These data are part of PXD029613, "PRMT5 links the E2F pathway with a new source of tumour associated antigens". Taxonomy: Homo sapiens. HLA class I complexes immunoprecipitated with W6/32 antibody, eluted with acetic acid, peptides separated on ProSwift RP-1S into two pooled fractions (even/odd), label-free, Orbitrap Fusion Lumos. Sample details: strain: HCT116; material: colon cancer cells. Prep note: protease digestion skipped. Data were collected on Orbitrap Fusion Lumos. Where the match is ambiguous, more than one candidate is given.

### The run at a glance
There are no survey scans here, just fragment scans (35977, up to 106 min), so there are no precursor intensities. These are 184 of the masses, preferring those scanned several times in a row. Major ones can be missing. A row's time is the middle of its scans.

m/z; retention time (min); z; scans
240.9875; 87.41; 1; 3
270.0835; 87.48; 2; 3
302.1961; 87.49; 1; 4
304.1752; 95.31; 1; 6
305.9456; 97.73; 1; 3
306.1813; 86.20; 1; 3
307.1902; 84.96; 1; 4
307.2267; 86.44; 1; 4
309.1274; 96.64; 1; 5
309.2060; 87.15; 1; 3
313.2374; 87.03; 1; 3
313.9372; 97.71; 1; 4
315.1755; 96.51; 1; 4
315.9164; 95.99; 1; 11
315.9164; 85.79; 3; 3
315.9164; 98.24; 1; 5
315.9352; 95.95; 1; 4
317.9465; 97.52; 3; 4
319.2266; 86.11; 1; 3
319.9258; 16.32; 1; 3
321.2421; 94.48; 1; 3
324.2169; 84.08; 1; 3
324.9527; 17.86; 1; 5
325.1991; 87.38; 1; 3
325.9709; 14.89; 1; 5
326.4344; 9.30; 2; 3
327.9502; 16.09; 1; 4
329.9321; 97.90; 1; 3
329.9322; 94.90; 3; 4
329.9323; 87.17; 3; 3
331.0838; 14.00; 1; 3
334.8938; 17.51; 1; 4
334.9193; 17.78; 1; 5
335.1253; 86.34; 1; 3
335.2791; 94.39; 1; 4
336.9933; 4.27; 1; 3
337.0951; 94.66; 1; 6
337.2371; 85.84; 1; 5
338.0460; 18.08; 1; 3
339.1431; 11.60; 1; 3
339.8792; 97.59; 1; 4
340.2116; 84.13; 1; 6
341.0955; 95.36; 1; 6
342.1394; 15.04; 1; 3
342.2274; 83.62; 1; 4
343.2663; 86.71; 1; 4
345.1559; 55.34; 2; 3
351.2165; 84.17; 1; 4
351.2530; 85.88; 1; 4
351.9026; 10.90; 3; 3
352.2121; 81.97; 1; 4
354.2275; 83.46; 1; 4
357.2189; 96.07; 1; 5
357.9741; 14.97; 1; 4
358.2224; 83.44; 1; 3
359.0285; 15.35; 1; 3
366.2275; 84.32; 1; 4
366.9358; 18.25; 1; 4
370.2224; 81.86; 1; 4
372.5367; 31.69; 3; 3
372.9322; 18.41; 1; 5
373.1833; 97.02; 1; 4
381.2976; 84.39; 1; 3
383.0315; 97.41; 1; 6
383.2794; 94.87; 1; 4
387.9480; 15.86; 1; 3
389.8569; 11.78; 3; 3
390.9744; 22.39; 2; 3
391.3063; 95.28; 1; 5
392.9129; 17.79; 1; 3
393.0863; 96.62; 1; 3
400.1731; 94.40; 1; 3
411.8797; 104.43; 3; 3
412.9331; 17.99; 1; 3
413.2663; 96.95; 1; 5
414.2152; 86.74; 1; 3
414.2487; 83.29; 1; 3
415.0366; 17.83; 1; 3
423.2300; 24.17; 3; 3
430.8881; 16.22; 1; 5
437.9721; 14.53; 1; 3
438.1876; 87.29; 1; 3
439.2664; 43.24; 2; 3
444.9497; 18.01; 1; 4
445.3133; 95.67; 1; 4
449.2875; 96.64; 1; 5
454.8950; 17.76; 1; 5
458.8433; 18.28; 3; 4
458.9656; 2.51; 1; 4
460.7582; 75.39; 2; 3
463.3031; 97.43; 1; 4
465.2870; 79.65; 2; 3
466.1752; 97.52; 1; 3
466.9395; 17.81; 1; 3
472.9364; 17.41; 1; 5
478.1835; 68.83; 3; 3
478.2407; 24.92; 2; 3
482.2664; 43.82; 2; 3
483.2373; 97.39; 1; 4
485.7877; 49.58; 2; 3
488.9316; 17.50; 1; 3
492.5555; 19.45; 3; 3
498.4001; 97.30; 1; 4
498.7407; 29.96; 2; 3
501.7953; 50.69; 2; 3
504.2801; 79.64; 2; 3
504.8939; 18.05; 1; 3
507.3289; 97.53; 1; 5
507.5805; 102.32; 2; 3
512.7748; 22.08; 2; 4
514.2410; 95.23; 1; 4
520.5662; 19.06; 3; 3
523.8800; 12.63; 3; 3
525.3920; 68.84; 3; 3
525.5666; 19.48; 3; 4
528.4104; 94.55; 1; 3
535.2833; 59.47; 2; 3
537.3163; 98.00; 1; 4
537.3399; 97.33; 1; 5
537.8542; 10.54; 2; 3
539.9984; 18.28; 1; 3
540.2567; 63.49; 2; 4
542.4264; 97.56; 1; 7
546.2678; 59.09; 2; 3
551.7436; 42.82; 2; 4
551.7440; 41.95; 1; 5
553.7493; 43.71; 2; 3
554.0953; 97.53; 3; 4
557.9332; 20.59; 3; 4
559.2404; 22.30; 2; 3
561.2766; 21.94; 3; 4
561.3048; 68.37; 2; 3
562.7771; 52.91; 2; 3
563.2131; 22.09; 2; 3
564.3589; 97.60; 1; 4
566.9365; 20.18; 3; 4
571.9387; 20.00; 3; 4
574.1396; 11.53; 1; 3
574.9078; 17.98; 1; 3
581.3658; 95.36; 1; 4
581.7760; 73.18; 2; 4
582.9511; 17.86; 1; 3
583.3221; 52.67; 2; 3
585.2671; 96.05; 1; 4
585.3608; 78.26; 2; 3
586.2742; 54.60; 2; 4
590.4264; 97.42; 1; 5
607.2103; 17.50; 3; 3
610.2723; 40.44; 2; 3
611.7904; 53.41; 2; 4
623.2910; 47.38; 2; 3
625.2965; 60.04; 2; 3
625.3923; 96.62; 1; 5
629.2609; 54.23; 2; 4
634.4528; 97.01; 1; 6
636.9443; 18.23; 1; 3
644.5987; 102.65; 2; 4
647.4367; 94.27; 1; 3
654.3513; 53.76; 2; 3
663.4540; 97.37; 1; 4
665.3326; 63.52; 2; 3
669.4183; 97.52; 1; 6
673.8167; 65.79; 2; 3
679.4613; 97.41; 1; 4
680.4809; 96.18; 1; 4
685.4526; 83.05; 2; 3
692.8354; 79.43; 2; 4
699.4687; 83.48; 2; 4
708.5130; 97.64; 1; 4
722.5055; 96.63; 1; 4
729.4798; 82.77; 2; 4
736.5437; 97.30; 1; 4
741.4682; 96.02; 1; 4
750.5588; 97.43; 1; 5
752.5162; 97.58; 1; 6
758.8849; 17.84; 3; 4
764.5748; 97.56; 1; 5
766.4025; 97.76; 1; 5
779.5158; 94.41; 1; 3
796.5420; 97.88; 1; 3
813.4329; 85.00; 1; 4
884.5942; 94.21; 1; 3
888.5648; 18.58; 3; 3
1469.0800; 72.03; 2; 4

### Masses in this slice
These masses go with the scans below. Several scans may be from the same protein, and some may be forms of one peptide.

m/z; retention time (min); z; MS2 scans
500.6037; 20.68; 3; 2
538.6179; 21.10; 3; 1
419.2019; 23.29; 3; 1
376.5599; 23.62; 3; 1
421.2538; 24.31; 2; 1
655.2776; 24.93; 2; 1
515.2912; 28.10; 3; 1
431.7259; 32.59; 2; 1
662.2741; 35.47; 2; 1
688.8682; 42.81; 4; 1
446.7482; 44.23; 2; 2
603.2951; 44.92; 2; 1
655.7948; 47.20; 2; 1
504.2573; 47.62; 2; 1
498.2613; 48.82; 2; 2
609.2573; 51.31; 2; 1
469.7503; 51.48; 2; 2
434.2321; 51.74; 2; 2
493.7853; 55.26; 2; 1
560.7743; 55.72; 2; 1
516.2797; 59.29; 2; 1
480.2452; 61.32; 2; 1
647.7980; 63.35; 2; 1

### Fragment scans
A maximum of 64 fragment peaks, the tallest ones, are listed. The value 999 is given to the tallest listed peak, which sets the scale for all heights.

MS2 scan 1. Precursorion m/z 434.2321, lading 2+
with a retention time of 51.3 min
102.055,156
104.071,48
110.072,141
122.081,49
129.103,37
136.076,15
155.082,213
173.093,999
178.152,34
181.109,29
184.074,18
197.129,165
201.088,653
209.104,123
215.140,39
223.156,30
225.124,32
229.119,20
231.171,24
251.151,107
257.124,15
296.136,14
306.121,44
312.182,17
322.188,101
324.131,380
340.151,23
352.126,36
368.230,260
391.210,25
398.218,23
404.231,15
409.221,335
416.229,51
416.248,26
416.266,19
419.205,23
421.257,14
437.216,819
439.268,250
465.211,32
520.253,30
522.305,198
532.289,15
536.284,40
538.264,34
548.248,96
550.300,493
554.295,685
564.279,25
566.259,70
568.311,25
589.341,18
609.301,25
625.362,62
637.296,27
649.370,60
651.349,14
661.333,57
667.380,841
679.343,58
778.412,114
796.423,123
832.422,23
Identified fragments:
* 231.171 = y2
* 368.230 = y3
* 439.268 = y4
* 554.295 = y5
* 667.380 = y6
* 796.423 = y7
* 201.088 = b2
* 637.296 = b6
* 421.257 = y4-18
* 536.284 = y5-18
* 649.370 = y6-18
* 778.412 = y7-18
* 173.093 = a2
* 609.301 = a6
* 181.109 = internal AH-28
* 209.104 = internal AH
* 223.156 = internal HL-28
* 229.119 = internal ID
* 251.151 = internal HL
* 322.188 = internal AHL
* 324.131 = internal DAH
* 437.216 = internal IDAH
* 102.055 = Imm-E
* 110.072 = Imm-H
Assignment: AEIDAHLV (confidence 99%)

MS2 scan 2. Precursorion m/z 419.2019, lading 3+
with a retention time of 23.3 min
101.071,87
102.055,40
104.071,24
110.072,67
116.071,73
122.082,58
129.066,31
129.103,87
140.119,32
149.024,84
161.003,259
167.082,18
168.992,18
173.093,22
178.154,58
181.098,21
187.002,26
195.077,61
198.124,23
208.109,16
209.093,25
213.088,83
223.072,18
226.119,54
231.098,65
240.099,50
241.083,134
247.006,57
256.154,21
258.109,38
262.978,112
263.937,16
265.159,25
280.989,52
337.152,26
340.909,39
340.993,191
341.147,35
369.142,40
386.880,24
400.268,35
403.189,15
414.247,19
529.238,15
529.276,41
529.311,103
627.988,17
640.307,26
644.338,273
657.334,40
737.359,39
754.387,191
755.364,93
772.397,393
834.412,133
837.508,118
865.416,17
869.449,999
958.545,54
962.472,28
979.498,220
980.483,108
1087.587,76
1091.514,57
Identified fragments:
* 116.071 = y1
* 400.268 = y3
* 529.311 = y4
* 265.159 = y4^2
* 644.338 = y5
* 772.397 = y6
* 869.449 = y7
* 256.154 = y4-18^2
* 754.387 = y6-18
* 755.364 = y6-17
* 979.498 = y8-18
* 980.483 = y8-17
* 241.083 = b2-18
* 369.142 = b3-18
* 102.055 = a1
* 231.098 = a2
* 198.124 = internal QP-28
* 226.119 = internal QP
* 240.099 = internal EQ-18
* 258.109 = internal EQ
* 341.147 = internal PQD
* 414.247 = internal ERK
* 529.238 = internal QDER
* 529.276 = internal DERK
* 101.071 = Imm-Q
Assignment: EEQPQDERKP (confidence 99%)

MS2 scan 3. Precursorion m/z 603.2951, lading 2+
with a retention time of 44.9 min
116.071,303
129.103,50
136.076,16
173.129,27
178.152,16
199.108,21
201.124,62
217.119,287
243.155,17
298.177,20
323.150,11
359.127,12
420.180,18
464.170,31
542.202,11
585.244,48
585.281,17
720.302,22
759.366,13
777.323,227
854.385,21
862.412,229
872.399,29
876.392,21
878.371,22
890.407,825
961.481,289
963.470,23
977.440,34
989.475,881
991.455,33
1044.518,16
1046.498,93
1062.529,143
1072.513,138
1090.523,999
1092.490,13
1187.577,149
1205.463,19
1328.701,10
Identified fragments:
* 116.071 = y1
* 217.119 = y2
* 720.302 = b6
* 777.323 = b7
* 890.407 = b8
* 989.475 = b9
* 1090.523 = b10
* 199.108 = y2-18
* 298.177 = y3-18
* 872.399 = b8-18
* 1072.513 = b10-18
* 862.412 = a8
* 961.481 = a9
* 1062.529 = a10
* 173.129 = internal VT-28
* 201.124 = internal VT
Assignment: MERDSTGIVTP (confidence 99%)

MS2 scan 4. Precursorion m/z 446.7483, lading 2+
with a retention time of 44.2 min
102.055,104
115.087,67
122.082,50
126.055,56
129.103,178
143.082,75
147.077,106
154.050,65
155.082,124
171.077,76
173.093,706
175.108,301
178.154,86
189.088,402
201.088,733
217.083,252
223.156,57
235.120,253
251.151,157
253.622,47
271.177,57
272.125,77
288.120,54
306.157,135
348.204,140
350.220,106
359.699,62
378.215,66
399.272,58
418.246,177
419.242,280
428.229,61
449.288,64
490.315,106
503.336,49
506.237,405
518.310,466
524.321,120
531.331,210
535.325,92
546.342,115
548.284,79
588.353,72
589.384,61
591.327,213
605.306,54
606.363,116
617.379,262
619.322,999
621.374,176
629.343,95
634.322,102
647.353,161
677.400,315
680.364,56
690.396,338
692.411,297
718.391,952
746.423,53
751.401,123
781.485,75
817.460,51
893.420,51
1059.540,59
Identified fragments:
* 175.108 = y2
* 524.321 = y5
* 621.374 = y6
* 692.411 = y7
* 201.088 = b2
* 272.125 = b3
* 506.237 = b5
* 253.622 = b5^2
* 619.322 = b6
* 718.391 = b7
* 359.699 = b7^2
* 817.460 = b8
* 173.093 = a2
* 591.327 = a6
* 690.396 = a7
* 223.156 = internal HI-28
* 235.120 = internal PH
* 251.151 = internal HI
* 306.157 = internal APH
* 348.204 = internal PHI
* 350.220 = internal HIV
* 419.242 = internal APHI
* 449.288 = internal HIVV
* 546.342 = internal PHIVV
* 102.055 = Imm-E
Assignment: AEAPHIVVG (confidence 99%)

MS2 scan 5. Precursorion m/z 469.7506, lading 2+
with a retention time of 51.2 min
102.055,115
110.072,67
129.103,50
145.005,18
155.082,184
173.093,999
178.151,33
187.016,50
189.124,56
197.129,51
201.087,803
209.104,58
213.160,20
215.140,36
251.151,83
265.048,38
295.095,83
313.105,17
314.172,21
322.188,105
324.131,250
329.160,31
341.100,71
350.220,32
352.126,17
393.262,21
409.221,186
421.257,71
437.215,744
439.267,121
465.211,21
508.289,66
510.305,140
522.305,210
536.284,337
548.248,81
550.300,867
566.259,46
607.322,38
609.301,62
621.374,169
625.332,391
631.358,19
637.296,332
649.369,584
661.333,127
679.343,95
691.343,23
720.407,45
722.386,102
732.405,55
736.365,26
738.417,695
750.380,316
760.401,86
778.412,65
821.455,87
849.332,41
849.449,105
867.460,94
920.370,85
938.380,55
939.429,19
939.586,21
Relative to scan 1, the neutral mass is about 71.04 Da heavier. Recurring here: that scan's b2 and b6. Moved by the same mass: scan 1's y3 to 439.267 (y4 here), y4 to 510.305 (y5 here), y5 to 625.332 (y6 here), y6 to 738.417 (y7 here), y7 to 867.460 (y8 here).
Identified fragments:
* 189.124 = y2
* 439.267 = y4
* 510.305 = y5
* 625.332 = y6
* 738.417 = y7
* 867.460 = y8
* 201.087 = b2
* 314.172 = b3
* 637.296 = b6
* 750.380 = b7
* 849.449 = b8
* 421.257 = y4-18
* 607.322 = y6-18
* 720.407 = y7-18
* 173.093 = a2
* 609.301 = a6
* 722.386 = a7
* 821.455 = a8
* 209.104 = internal AH
* 213.160 = internal LV
* 251.151 = internal HL
* 322.188 = internal AHL
* 324.131 = internal DAH
* 350.220 = internal HLV
* 437.215 = internal IDAH
* 102.055 = Imm-E
* 110.072 = Imm-H
Assignment: AEIDAHLVA (confidence 99%)

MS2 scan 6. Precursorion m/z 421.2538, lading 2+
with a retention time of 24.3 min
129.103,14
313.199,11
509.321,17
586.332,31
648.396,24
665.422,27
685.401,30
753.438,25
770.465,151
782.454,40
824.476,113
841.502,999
Identified fragments:
* 586.332 = y6
* 685.401 = y7
* 313.199 = b3
* 509.321 = b5
* 665.422 = b6
* 648.396 = b6-17
* 841.502 = prec
Assignment: RVGPVRSA (confidence 90%)

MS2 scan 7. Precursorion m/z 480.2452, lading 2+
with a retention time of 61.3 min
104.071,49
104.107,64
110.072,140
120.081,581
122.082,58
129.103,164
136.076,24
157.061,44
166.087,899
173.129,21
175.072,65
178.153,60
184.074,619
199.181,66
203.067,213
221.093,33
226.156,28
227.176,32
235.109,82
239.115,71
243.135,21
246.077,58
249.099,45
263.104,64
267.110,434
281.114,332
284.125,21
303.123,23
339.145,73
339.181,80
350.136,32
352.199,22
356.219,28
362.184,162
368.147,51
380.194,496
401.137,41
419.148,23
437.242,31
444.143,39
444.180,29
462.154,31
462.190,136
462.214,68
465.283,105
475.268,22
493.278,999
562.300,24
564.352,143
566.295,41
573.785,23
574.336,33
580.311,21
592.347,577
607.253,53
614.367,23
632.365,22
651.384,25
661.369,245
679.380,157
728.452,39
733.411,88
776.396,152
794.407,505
Identified fragments:
* 166.087 = y1
* 281.114 = y2
* 368.147 = y3
* 267.110 = b2
* 380.194 = b3
* 493.278 = b4
* 592.347 = b5
* 679.380 = b6
* 794.407 = b7
* 263.104 = y2-18
* 350.136 = y3-18
* 249.099 = b2-18
* 362.184 = b3-18
* 475.268 = b4-18
* 574.336 = b5-18
* 661.369 = b6-18
* 776.396 = b7-18
* 239.115 = a2
* 352.199 = a3
* 465.283 = a4
* 564.352 = a5
* 651.384 = a6
* 175.072 = internal SD-28
* 199.181 = internal IL-28
* 203.067 = internal SD
* 227.176 = internal IL
* 243.135 = internal EI
* 356.219 = internal EIL
* 110.072 = Imm-H
* 120.081 = Imm-F
Assignment: HEILVSDF (confidence 99%)

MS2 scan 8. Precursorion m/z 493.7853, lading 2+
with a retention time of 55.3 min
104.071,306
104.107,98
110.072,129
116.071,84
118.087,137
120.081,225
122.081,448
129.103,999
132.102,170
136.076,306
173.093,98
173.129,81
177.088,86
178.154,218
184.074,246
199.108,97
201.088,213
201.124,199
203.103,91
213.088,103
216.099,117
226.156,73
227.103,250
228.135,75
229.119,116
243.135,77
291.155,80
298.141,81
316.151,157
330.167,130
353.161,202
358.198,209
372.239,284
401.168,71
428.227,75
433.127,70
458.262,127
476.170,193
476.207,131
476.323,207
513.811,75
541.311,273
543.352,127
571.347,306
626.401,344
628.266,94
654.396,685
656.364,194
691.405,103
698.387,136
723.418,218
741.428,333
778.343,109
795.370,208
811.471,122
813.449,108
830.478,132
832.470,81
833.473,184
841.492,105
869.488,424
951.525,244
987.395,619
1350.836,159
Identified fragments:
* 118.087 = y1
* 830.478 = y7
* 428.227 = b4
* 541.311 = b5
* 654.396 = b6
* 741.428 = b7
* 869.488 = b8
* 228.135 = y2-18
* 229.119 = y2-17
* 316.151 = y3-17
* 813.449 = y7-17
* 723.418 = b7-18
* 129.103 = a2
* 626.401 = a6
* 841.492 = a8
Assignment: GVDRIISQV (confidence 98%)

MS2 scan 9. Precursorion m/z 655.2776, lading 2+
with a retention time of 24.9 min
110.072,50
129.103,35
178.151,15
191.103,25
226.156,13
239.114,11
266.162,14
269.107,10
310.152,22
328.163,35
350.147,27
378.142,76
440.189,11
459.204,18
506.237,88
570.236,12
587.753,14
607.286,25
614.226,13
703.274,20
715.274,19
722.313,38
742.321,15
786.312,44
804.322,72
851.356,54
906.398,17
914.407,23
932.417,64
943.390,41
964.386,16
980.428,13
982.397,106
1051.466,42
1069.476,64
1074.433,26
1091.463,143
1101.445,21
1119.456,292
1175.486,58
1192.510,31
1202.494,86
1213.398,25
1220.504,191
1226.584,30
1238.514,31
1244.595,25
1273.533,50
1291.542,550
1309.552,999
Identified fragments:
* 191.103 = y2
* 328.163 = y3
* 459.204 = y4
* 703.274 = y6
* 804.322 = y7
* 932.417 = y8
* 1069.476 = y9
* 378.142 = b3
* 506.237 = b4
* 607.286 = b5
* 722.313 = b6
* 851.356 = b7
* 982.397 = b8
* 1119.456 = b9
* 1220.504 = b10
* 310.152 = y3-18
* 570.236 = y5-18
* 786.312 = y7-18
* 914.407 = y8-18
* 1051.466 = y9-18
* 964.386 = b8-18
* 1101.445 = b9-18
* 1202.494 = b10-18
* 350.147 = a3
* 1091.463 = a9
* 1192.510 = a10
* 1309.552 = prec
* 239.114 = internal HT
* 266.162 = internal HK
* 269.107 = internal MH
* 110.072 = Imm-H
Assignment: [-17.0265]-QEHKTDEMHTA (confidence 99%)

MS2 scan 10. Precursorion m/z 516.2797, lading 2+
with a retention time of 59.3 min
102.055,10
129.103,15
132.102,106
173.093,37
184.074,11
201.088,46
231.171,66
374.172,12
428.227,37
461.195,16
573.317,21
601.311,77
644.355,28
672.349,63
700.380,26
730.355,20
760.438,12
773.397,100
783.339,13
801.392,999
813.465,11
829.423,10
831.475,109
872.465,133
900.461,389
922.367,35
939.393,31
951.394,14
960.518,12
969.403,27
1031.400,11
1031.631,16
Identified fragments:
* 132.102 = y1
* 231.171 = y2
* 760.438 = y6
* 831.475 = y7
* 960.518 = y8
* 201.088 = b2
* 428.227 = b4
* 672.349 = b6
* 801.392 = b7
* 900.461 = b8
* 813.465 = y7-18
* 173.093 = a2
* 644.355 = a6
* 773.397 = a7
* 872.465 = a8
* 374.172 = internal PFE
* 102.055 = Imm-E
Assignment: AEARPFEVL (confidence 99%)

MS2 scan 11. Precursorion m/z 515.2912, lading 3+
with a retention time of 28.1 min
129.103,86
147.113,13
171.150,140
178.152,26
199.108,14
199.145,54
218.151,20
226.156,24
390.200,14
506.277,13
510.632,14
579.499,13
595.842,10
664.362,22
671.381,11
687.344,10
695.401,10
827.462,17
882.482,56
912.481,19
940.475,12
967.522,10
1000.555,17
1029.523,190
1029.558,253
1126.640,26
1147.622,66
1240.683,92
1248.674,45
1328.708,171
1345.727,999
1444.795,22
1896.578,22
Identified fragments:
* 687.344 = y7
* 1000.555 = y10
* 1147.622 = y11
* 1248.674 = y12
* 1345.727 = y13
* 1444.795 = y14
* 199.145 = b2
* 1328.708 = y13-17
* 664.362 = y13-18^2
* 171.150 = a2
* 199.108 = internal PT
Assignment: VVPTFGKKKGPNANS (confidence 90%)

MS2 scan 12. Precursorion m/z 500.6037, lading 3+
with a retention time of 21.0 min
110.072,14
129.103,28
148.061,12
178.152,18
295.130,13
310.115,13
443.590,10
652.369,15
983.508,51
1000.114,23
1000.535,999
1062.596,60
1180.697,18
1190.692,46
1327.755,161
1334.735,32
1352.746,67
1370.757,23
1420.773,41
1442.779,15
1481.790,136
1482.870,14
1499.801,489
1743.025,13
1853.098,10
Identified fragments:
* 148.061 = y1
* 295.130 = y2
* 652.369 = y5
* 1062.596 = y9
* 1190.692 = y10
* 1327.755 = y11
* 1442.779 = y12
* 310.115 = b3
* 1352.746 = b12
* 1334.735 = b12-18
* 1499.801 = prec
* 110.072 = Imm-H
Assignment: GDHKPQGKKTKFE (confidence 99%)

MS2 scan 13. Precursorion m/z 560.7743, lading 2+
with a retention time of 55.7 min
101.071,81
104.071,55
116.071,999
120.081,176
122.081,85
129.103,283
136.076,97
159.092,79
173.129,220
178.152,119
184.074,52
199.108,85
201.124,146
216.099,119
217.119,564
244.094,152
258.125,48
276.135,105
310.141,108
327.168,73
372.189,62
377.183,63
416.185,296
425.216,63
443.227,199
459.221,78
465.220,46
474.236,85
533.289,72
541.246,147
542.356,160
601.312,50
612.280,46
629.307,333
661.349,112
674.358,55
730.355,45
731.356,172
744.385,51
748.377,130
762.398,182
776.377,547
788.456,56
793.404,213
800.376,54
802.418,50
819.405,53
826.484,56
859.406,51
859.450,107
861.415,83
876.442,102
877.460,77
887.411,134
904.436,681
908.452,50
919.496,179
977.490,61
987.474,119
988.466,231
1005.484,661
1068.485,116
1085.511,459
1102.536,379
Identified fragments:
* 116.071 = y1
* 217.119 = y2
* 877.460 = y7
* 244.094 = b2
* 372.189 = b3
* 443.227 = b4
* 629.307 = b5
* 776.377 = b6
* 904.436 = b7
* 1005.484 = b8
* 199.108 = y2-18
* 327.168 = y3-18
* 474.236 = y4-18
* 731.356 = y6-18
* 859.450 = y7-18
* 425.216 = b4-18
* 612.280 = b5-17
* 887.411 = b7-17
* 987.474 = b8-18
* 216.099 = a2
* 601.312 = a5
* 748.377 = a6
* 876.442 = a7
* 977.490 = a8
* 258.125 = internal AW
* 276.135 = internal FQ
* 377.183 = internal FQT
* 533.289 = internal KAWF
* 101.071 = Imm-Q
* 120.081 = Imm-F
* 159.092 = Imm-W
Assignment: NEKAWFQTP (confidence 99%)

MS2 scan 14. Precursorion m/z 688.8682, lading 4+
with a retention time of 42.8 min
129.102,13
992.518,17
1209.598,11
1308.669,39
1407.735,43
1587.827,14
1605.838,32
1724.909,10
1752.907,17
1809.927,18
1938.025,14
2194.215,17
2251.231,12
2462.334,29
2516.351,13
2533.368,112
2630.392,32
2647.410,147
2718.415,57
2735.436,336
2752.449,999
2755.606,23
Identified fragments:
* 1209.598 = b9
* 1308.669 = b10
* 1407.735 = b11
* 1605.838 = b13
* 1752.907 = b14
* 1809.927 = b15
* 1938.025 = b16
* 2194.215 = b18
* 2251.231 = b19
* 2462.334 = b21
* 2533.368 = b22
* 2647.410 = b23
* 1587.827 = b13-18
* 2516.351 = b22-17
* 2630.392 = b23-17
* 1724.909 = a14
* 2752.449 = prec
Assignment: MQYNRRFVNVVPTFGKKKGPNANS (confidence 99%)

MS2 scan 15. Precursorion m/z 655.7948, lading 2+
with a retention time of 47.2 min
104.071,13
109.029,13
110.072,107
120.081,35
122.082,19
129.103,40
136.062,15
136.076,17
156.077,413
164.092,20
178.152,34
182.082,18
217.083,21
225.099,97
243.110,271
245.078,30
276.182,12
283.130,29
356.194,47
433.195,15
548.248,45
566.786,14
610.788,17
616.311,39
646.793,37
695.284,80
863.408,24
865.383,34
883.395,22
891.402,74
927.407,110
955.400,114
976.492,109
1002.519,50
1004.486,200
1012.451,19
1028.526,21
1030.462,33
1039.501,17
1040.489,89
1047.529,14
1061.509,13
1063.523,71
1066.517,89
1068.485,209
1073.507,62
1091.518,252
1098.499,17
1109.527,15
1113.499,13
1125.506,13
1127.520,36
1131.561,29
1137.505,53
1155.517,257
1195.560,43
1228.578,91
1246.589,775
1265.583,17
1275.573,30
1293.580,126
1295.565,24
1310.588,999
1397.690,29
Identified fragments:
* 156.077 = y1
* 243.110 = y2
* 356.194 = y3
* 616.311 = y5
* 1066.517 = y8
* 1195.560 = y9
* 245.078 = b2
* 548.248 = b4
* 695.284 = b5
* 955.400 = b7
* 1068.485 = b8
* 1155.517 = b9
* 225.099 = y2-18
* 1002.519 = y8-64
* 1131.561 = y9-64
* 891.402 = b7-64
* 1004.486 = b8-64
* 1091.518 = b9-64
* 1137.505 = b9-18
* 217.083 = a2
* 927.407 = a7
* 1040.489 = a8
* 1127.520 = a9
* 646.793 = prec-18^2
* 1310.588 = prec
* 110.072 = Imm-H
* 120.081 = Imm-F
* 136.076 = Imm-Y
Assignment: DEFRM[+15.9949]PYLSH (confidence 99%)

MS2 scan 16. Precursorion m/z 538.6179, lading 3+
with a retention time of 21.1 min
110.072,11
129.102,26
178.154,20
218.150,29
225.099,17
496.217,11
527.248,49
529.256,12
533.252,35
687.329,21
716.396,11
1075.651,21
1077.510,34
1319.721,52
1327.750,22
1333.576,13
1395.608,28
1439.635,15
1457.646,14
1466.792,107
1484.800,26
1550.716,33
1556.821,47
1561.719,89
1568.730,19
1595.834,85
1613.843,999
Relative to scan 12, the neutral mass is about 114.04 Da heavier. The peaks in common include that scan's y11. Moved by the same mass: that scan's b12 to 1466.792 (b14 here), y12 to 1556.821 (y14 here).
Identified fragments:
* 1327.750 = y11
* 1556.821 = y14
* 1319.721 = b13
* 1466.792 = b14
* 1613.843 = prec
* 110.072 = Imm-H
Assignment: GGGDHKPQGKKTKFE (confidence 90%)

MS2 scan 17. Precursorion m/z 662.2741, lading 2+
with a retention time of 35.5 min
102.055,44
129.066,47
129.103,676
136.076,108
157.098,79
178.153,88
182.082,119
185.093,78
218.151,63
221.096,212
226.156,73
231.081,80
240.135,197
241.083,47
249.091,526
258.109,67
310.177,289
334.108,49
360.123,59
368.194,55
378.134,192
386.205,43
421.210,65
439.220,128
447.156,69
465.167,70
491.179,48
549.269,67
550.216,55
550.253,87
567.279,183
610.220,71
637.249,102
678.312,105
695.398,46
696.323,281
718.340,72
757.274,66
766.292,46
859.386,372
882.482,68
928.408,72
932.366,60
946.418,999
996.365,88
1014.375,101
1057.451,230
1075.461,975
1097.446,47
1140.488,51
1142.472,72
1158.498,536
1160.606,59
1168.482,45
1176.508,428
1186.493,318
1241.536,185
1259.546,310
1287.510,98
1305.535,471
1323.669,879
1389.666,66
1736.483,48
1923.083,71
Identified fragments:
* 182.082 = y1
* 310.177 = y2
* 439.220 = y3
* 567.279 = y4
* 696.323 = y5
* 859.386 = y6
* 946.418 = y7
* 1075.461 = y8
* 1176.508 = y9
* 249.091 = b2
* 378.134 = b3
* 465.167 = b4
* 757.274 = b6
* 1014.375 = b8
* 1142.472 = b9
* 421.210 = y3-18
* 549.269 = y4-18
* 550.253 = y4-17
* 678.312 = y5-18
* 928.408 = y7-18
* 1057.451 = y8-18
* 1158.498 = y9-18
* 185.093 = b2-64
* 231.081 = b2-18
* 360.123 = b3-18
* 447.156 = b4-18
* 610.220 = b5-18
* 996.365 = b8-18
* 221.096 = a2
* 258.109 = internal EQ
* 368.194 = internal QEK-18
* 386.205 = internal QEK
* 550.216 = internal YEQE
* 102.055 = Imm-E
* 136.076 = Imm-Y
Assignment: M[+15.9949]TESYEQEKY (confidence 99%)

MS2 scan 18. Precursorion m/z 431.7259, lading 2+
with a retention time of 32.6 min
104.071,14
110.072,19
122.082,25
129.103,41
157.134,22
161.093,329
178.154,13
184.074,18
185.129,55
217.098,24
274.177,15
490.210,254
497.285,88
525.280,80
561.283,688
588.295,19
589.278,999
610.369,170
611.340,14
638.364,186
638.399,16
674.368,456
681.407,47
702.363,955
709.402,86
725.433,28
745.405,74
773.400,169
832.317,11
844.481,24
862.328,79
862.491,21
Identified fragments:
* 161.093 = y2
* 274.177 = y3
* 490.210 = b4
* 589.278 = b5
* 702.363 = b6
* 773.400 = b7
* 525.280 = b5-64
* 638.364 = b6-64
* 709.402 = b7-64
* 561.283 = a5
* 674.368 = a6
* 745.405 = a7
* 157.134 = internal IA-28
* 185.129 = internal IA
Assignment: REM[+15.9949]GVIAA (confidence 98%)

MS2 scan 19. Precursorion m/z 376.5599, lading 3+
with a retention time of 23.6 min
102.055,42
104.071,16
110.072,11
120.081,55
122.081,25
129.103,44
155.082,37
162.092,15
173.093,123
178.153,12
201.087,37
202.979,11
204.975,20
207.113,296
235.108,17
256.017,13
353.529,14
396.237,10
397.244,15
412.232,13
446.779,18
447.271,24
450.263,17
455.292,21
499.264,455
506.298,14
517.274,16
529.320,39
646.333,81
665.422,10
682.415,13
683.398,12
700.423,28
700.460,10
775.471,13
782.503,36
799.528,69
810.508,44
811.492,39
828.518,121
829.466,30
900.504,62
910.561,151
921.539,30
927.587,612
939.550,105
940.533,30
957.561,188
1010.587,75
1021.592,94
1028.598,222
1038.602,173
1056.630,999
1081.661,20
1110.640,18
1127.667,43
Identified fragments:
* 799.528 = y6
* 927.587 = y7
* 1056.630 = y8
* 201.087 = b2
* 1010.587 = b8
* 782.503 = y6-17
* 910.561 = y7-17
* 173.093 = a2
* 1127.667 = prec
* 102.055 = Imm-E
Assignment: AEQLRRQKV (confidence 98%)

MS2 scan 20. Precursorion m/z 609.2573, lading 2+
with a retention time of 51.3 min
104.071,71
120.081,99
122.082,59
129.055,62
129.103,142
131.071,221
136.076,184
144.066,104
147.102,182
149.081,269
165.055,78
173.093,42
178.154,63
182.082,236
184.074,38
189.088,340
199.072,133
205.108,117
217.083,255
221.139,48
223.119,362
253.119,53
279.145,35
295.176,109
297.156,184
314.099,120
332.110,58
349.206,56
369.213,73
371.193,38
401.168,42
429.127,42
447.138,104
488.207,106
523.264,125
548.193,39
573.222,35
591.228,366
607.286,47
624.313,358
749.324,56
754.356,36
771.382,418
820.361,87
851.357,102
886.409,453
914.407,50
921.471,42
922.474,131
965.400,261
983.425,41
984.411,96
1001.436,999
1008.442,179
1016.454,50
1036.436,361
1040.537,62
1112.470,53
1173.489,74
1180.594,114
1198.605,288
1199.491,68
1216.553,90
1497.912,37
Identified fragments:
* 182.082 = y1
* 253.119 = y2
* 523.264 = y4
* 624.313 = y5
* 771.382 = y6
* 886.409 = y7
* 1001.436 = y8
* 217.083 = b2
* 332.110 = b3
* 447.138 = b4
* 851.357 = b7
* 965.400 = b8
* 1036.436 = b9
* 607.286 = y5-17
* 754.356 = y6-17
* 983.425 = y8-18
* 984.411 = y8-17
* 199.072 = b2-18
* 314.099 = b3-18
* 429.127 = b4-18
* 189.088 = a2
* 1008.442 = a9
* 120.081 = Imm-F
* 136.076 = Imm-Y
Assignment: DTDDFTRNAY (confidence 99%)

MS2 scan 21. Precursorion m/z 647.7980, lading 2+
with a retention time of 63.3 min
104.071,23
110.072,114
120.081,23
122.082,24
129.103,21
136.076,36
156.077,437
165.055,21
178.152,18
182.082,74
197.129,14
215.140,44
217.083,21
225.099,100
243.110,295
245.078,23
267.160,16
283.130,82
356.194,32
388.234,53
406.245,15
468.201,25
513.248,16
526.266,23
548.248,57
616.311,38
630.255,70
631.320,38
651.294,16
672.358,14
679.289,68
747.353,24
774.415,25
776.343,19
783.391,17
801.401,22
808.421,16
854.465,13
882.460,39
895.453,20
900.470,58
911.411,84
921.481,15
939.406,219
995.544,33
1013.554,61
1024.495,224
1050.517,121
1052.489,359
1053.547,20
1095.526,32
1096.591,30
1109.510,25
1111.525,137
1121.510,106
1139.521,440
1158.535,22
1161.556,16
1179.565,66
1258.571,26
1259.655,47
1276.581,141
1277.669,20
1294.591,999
Against scan 15, the neutral mass is about 15.99 Da lighter. Recurring here: scan 15's b2, b4, y1, y2, y3 and y5. Moved by the same mass: scan 15's b5 to 679.289, b7 to 939.406, b8 to 1052.489, b9 to 1139.521, y8 to 1050.517.
Identified fragments:
* 156.077 = y1
* 243.110 = y2
* 356.194 = y3
* 616.311 = y5
* 747.353 = y6
* 1050.517 = y8
* 1179.565 = y9
* 245.078 = b2
* 548.248 = b4
* 679.289 = b5
* 776.343 = b6
* 939.406 = b7
* 1052.489 = b8
* 1139.521 = b9
* 225.099 = y2-18
* 1161.556 = y9-18
* 1121.510 = b9-18
* 217.083 = a2
* 651.294 = a5
* 911.411 = a7
* 1024.495 = a8
* 1111.525 = a9
* 1294.591 = prec
* 110.072 = Imm-H
* 120.081 = Imm-F
* 136.076 = Imm-Y
Assignment: DEFRMPYLSH (confidence 99%)

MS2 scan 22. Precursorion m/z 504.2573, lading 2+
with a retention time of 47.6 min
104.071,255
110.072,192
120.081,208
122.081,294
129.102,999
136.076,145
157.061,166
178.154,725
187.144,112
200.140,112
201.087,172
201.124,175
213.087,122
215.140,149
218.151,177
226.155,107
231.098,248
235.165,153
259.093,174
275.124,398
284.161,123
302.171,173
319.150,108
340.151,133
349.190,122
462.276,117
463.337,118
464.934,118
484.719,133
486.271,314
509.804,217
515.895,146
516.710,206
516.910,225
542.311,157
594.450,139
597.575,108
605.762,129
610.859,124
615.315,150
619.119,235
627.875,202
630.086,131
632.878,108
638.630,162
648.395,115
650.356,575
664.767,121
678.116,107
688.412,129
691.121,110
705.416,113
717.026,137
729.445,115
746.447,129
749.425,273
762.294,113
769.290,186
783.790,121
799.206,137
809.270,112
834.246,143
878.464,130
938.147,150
Identified fragments:
* 218.151 = y2
* 349.190 = y3
* 462.276 = y4
* 650.356 = y6
* 749.425 = y7
* 878.464 = y8
* 259.093 = b2
* 200.140 = y2-18
* 201.124 = y2-17
* 340.151 = b3-18
* 231.098 = a2
Assignment: EEVSTLMKA (confidence 99%)

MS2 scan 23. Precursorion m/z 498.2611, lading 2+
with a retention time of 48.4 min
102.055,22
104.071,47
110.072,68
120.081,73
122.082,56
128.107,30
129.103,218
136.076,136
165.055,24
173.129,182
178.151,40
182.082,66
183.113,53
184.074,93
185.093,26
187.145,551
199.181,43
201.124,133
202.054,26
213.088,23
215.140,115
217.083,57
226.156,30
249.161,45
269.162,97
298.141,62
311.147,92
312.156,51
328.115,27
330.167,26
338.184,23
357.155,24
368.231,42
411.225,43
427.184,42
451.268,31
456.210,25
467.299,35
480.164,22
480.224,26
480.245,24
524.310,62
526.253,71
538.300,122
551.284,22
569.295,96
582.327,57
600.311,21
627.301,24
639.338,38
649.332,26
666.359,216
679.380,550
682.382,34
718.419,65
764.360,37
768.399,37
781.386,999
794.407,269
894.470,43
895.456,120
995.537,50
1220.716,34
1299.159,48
Identified fragments:
* 182.082 = y1
* 338.184 = y2
* 451.268 = y3
* 538.300 = y4
* 666.359 = y5
* 781.386 = y6
* 894.470 = y7
* 215.140 = b2
* 330.167 = b3
* 649.332 = y5-17
* 764.360 = y6-17
* 312.156 = b3-18
* 187.145 = a2
* 173.129 = internal SL-28
* 183.113 = internal SL-18
* 201.124 = internal SL
* 136.076 = Imm-Y
Assignment: TLDQSLRY (confidence 99%)

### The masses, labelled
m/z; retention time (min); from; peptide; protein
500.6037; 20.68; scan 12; GDHKPQGKKTKFE; NCL
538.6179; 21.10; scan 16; GGGDHKPQGKKTKFE; NCL
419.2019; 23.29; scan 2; EEQPQDERKP; TCEAL4
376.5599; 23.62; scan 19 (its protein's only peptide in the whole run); AEQLRRQKV; INCENP (rests on one peptide)
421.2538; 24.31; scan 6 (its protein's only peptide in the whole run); RVGPVRSA; TRIB1 (rests on one peptide)
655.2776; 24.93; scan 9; [-17.0265]-QEHKTDEMHTA; ANKRD17 (or a close relative)
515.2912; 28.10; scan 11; VVPTFGKKKGPNANS; FAU
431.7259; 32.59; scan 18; REM[+15.9949]GVIAA; CSDE1
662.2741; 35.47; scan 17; M[+15.9949]TESYEQEKY; SPDL1
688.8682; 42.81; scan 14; MQYNRRFVNVVPTFGKKKGPNANS; FAU
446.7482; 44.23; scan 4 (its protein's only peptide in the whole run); AEAPHIVVG; EIF4A2 (rests on one peptide)
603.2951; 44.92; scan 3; MERDSTGIVTP; ANKRD17
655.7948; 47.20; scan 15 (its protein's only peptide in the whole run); DEFRM[+15.9949]PYLSH; STAU1 (rests on one peptide)
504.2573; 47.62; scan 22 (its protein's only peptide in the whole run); EEVSTLMKA; NT5C3B (rests on one peptide)
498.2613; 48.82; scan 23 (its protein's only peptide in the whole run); TLDQSLRY; PSD3 (rests on one peptide)
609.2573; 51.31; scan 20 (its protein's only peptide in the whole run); DTDDFTRNAY; PLSCR4 (rests on one peptide)
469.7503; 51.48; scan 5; AEIDAHLVA; PSMA6
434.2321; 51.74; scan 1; AEIDAHLV; PSMA6
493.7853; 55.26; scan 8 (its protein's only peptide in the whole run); GVDRIISQV; BOD1 (rests on one peptide)
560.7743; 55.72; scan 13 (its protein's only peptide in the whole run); NEKAWFQTP; CDY1 (or a close relative) (rests on one peptide)
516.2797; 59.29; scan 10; AEARPFEVL; LZTR1
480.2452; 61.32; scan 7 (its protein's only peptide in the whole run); HEILVSDF; POC5 (rests on one peptide)
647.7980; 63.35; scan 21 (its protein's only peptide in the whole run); DEFRMPYLSH; STAU1 (rests on one peptide)

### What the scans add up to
- Scans 1 and 5: 2 peptides of Proteasome subunit alpha type-6 (PSMA6, P60900). These scans cover residues 233-241 of its 246 residues.
- Scans 3 and 9: 2 peptides of Ankyrin repeat domain-containing protein 17 (ANKRD17, O75179). These scans cover residues 427-437 and 2500-2510 of its 2603 residues. 1 of the peptides could also come from a close relative.
- Scans 11 and 14: 2 peptides of Ubiquitin-like FUBI-ribosomal protein eS30 fusion protein (FAU, P62861). These scans cover residues 110-133 of its 133 residues.
- Scans 12 and 16: 2 peptides of Nucleolin (NCL, P19338). These scans cover residues 696-710 of its 710 residues.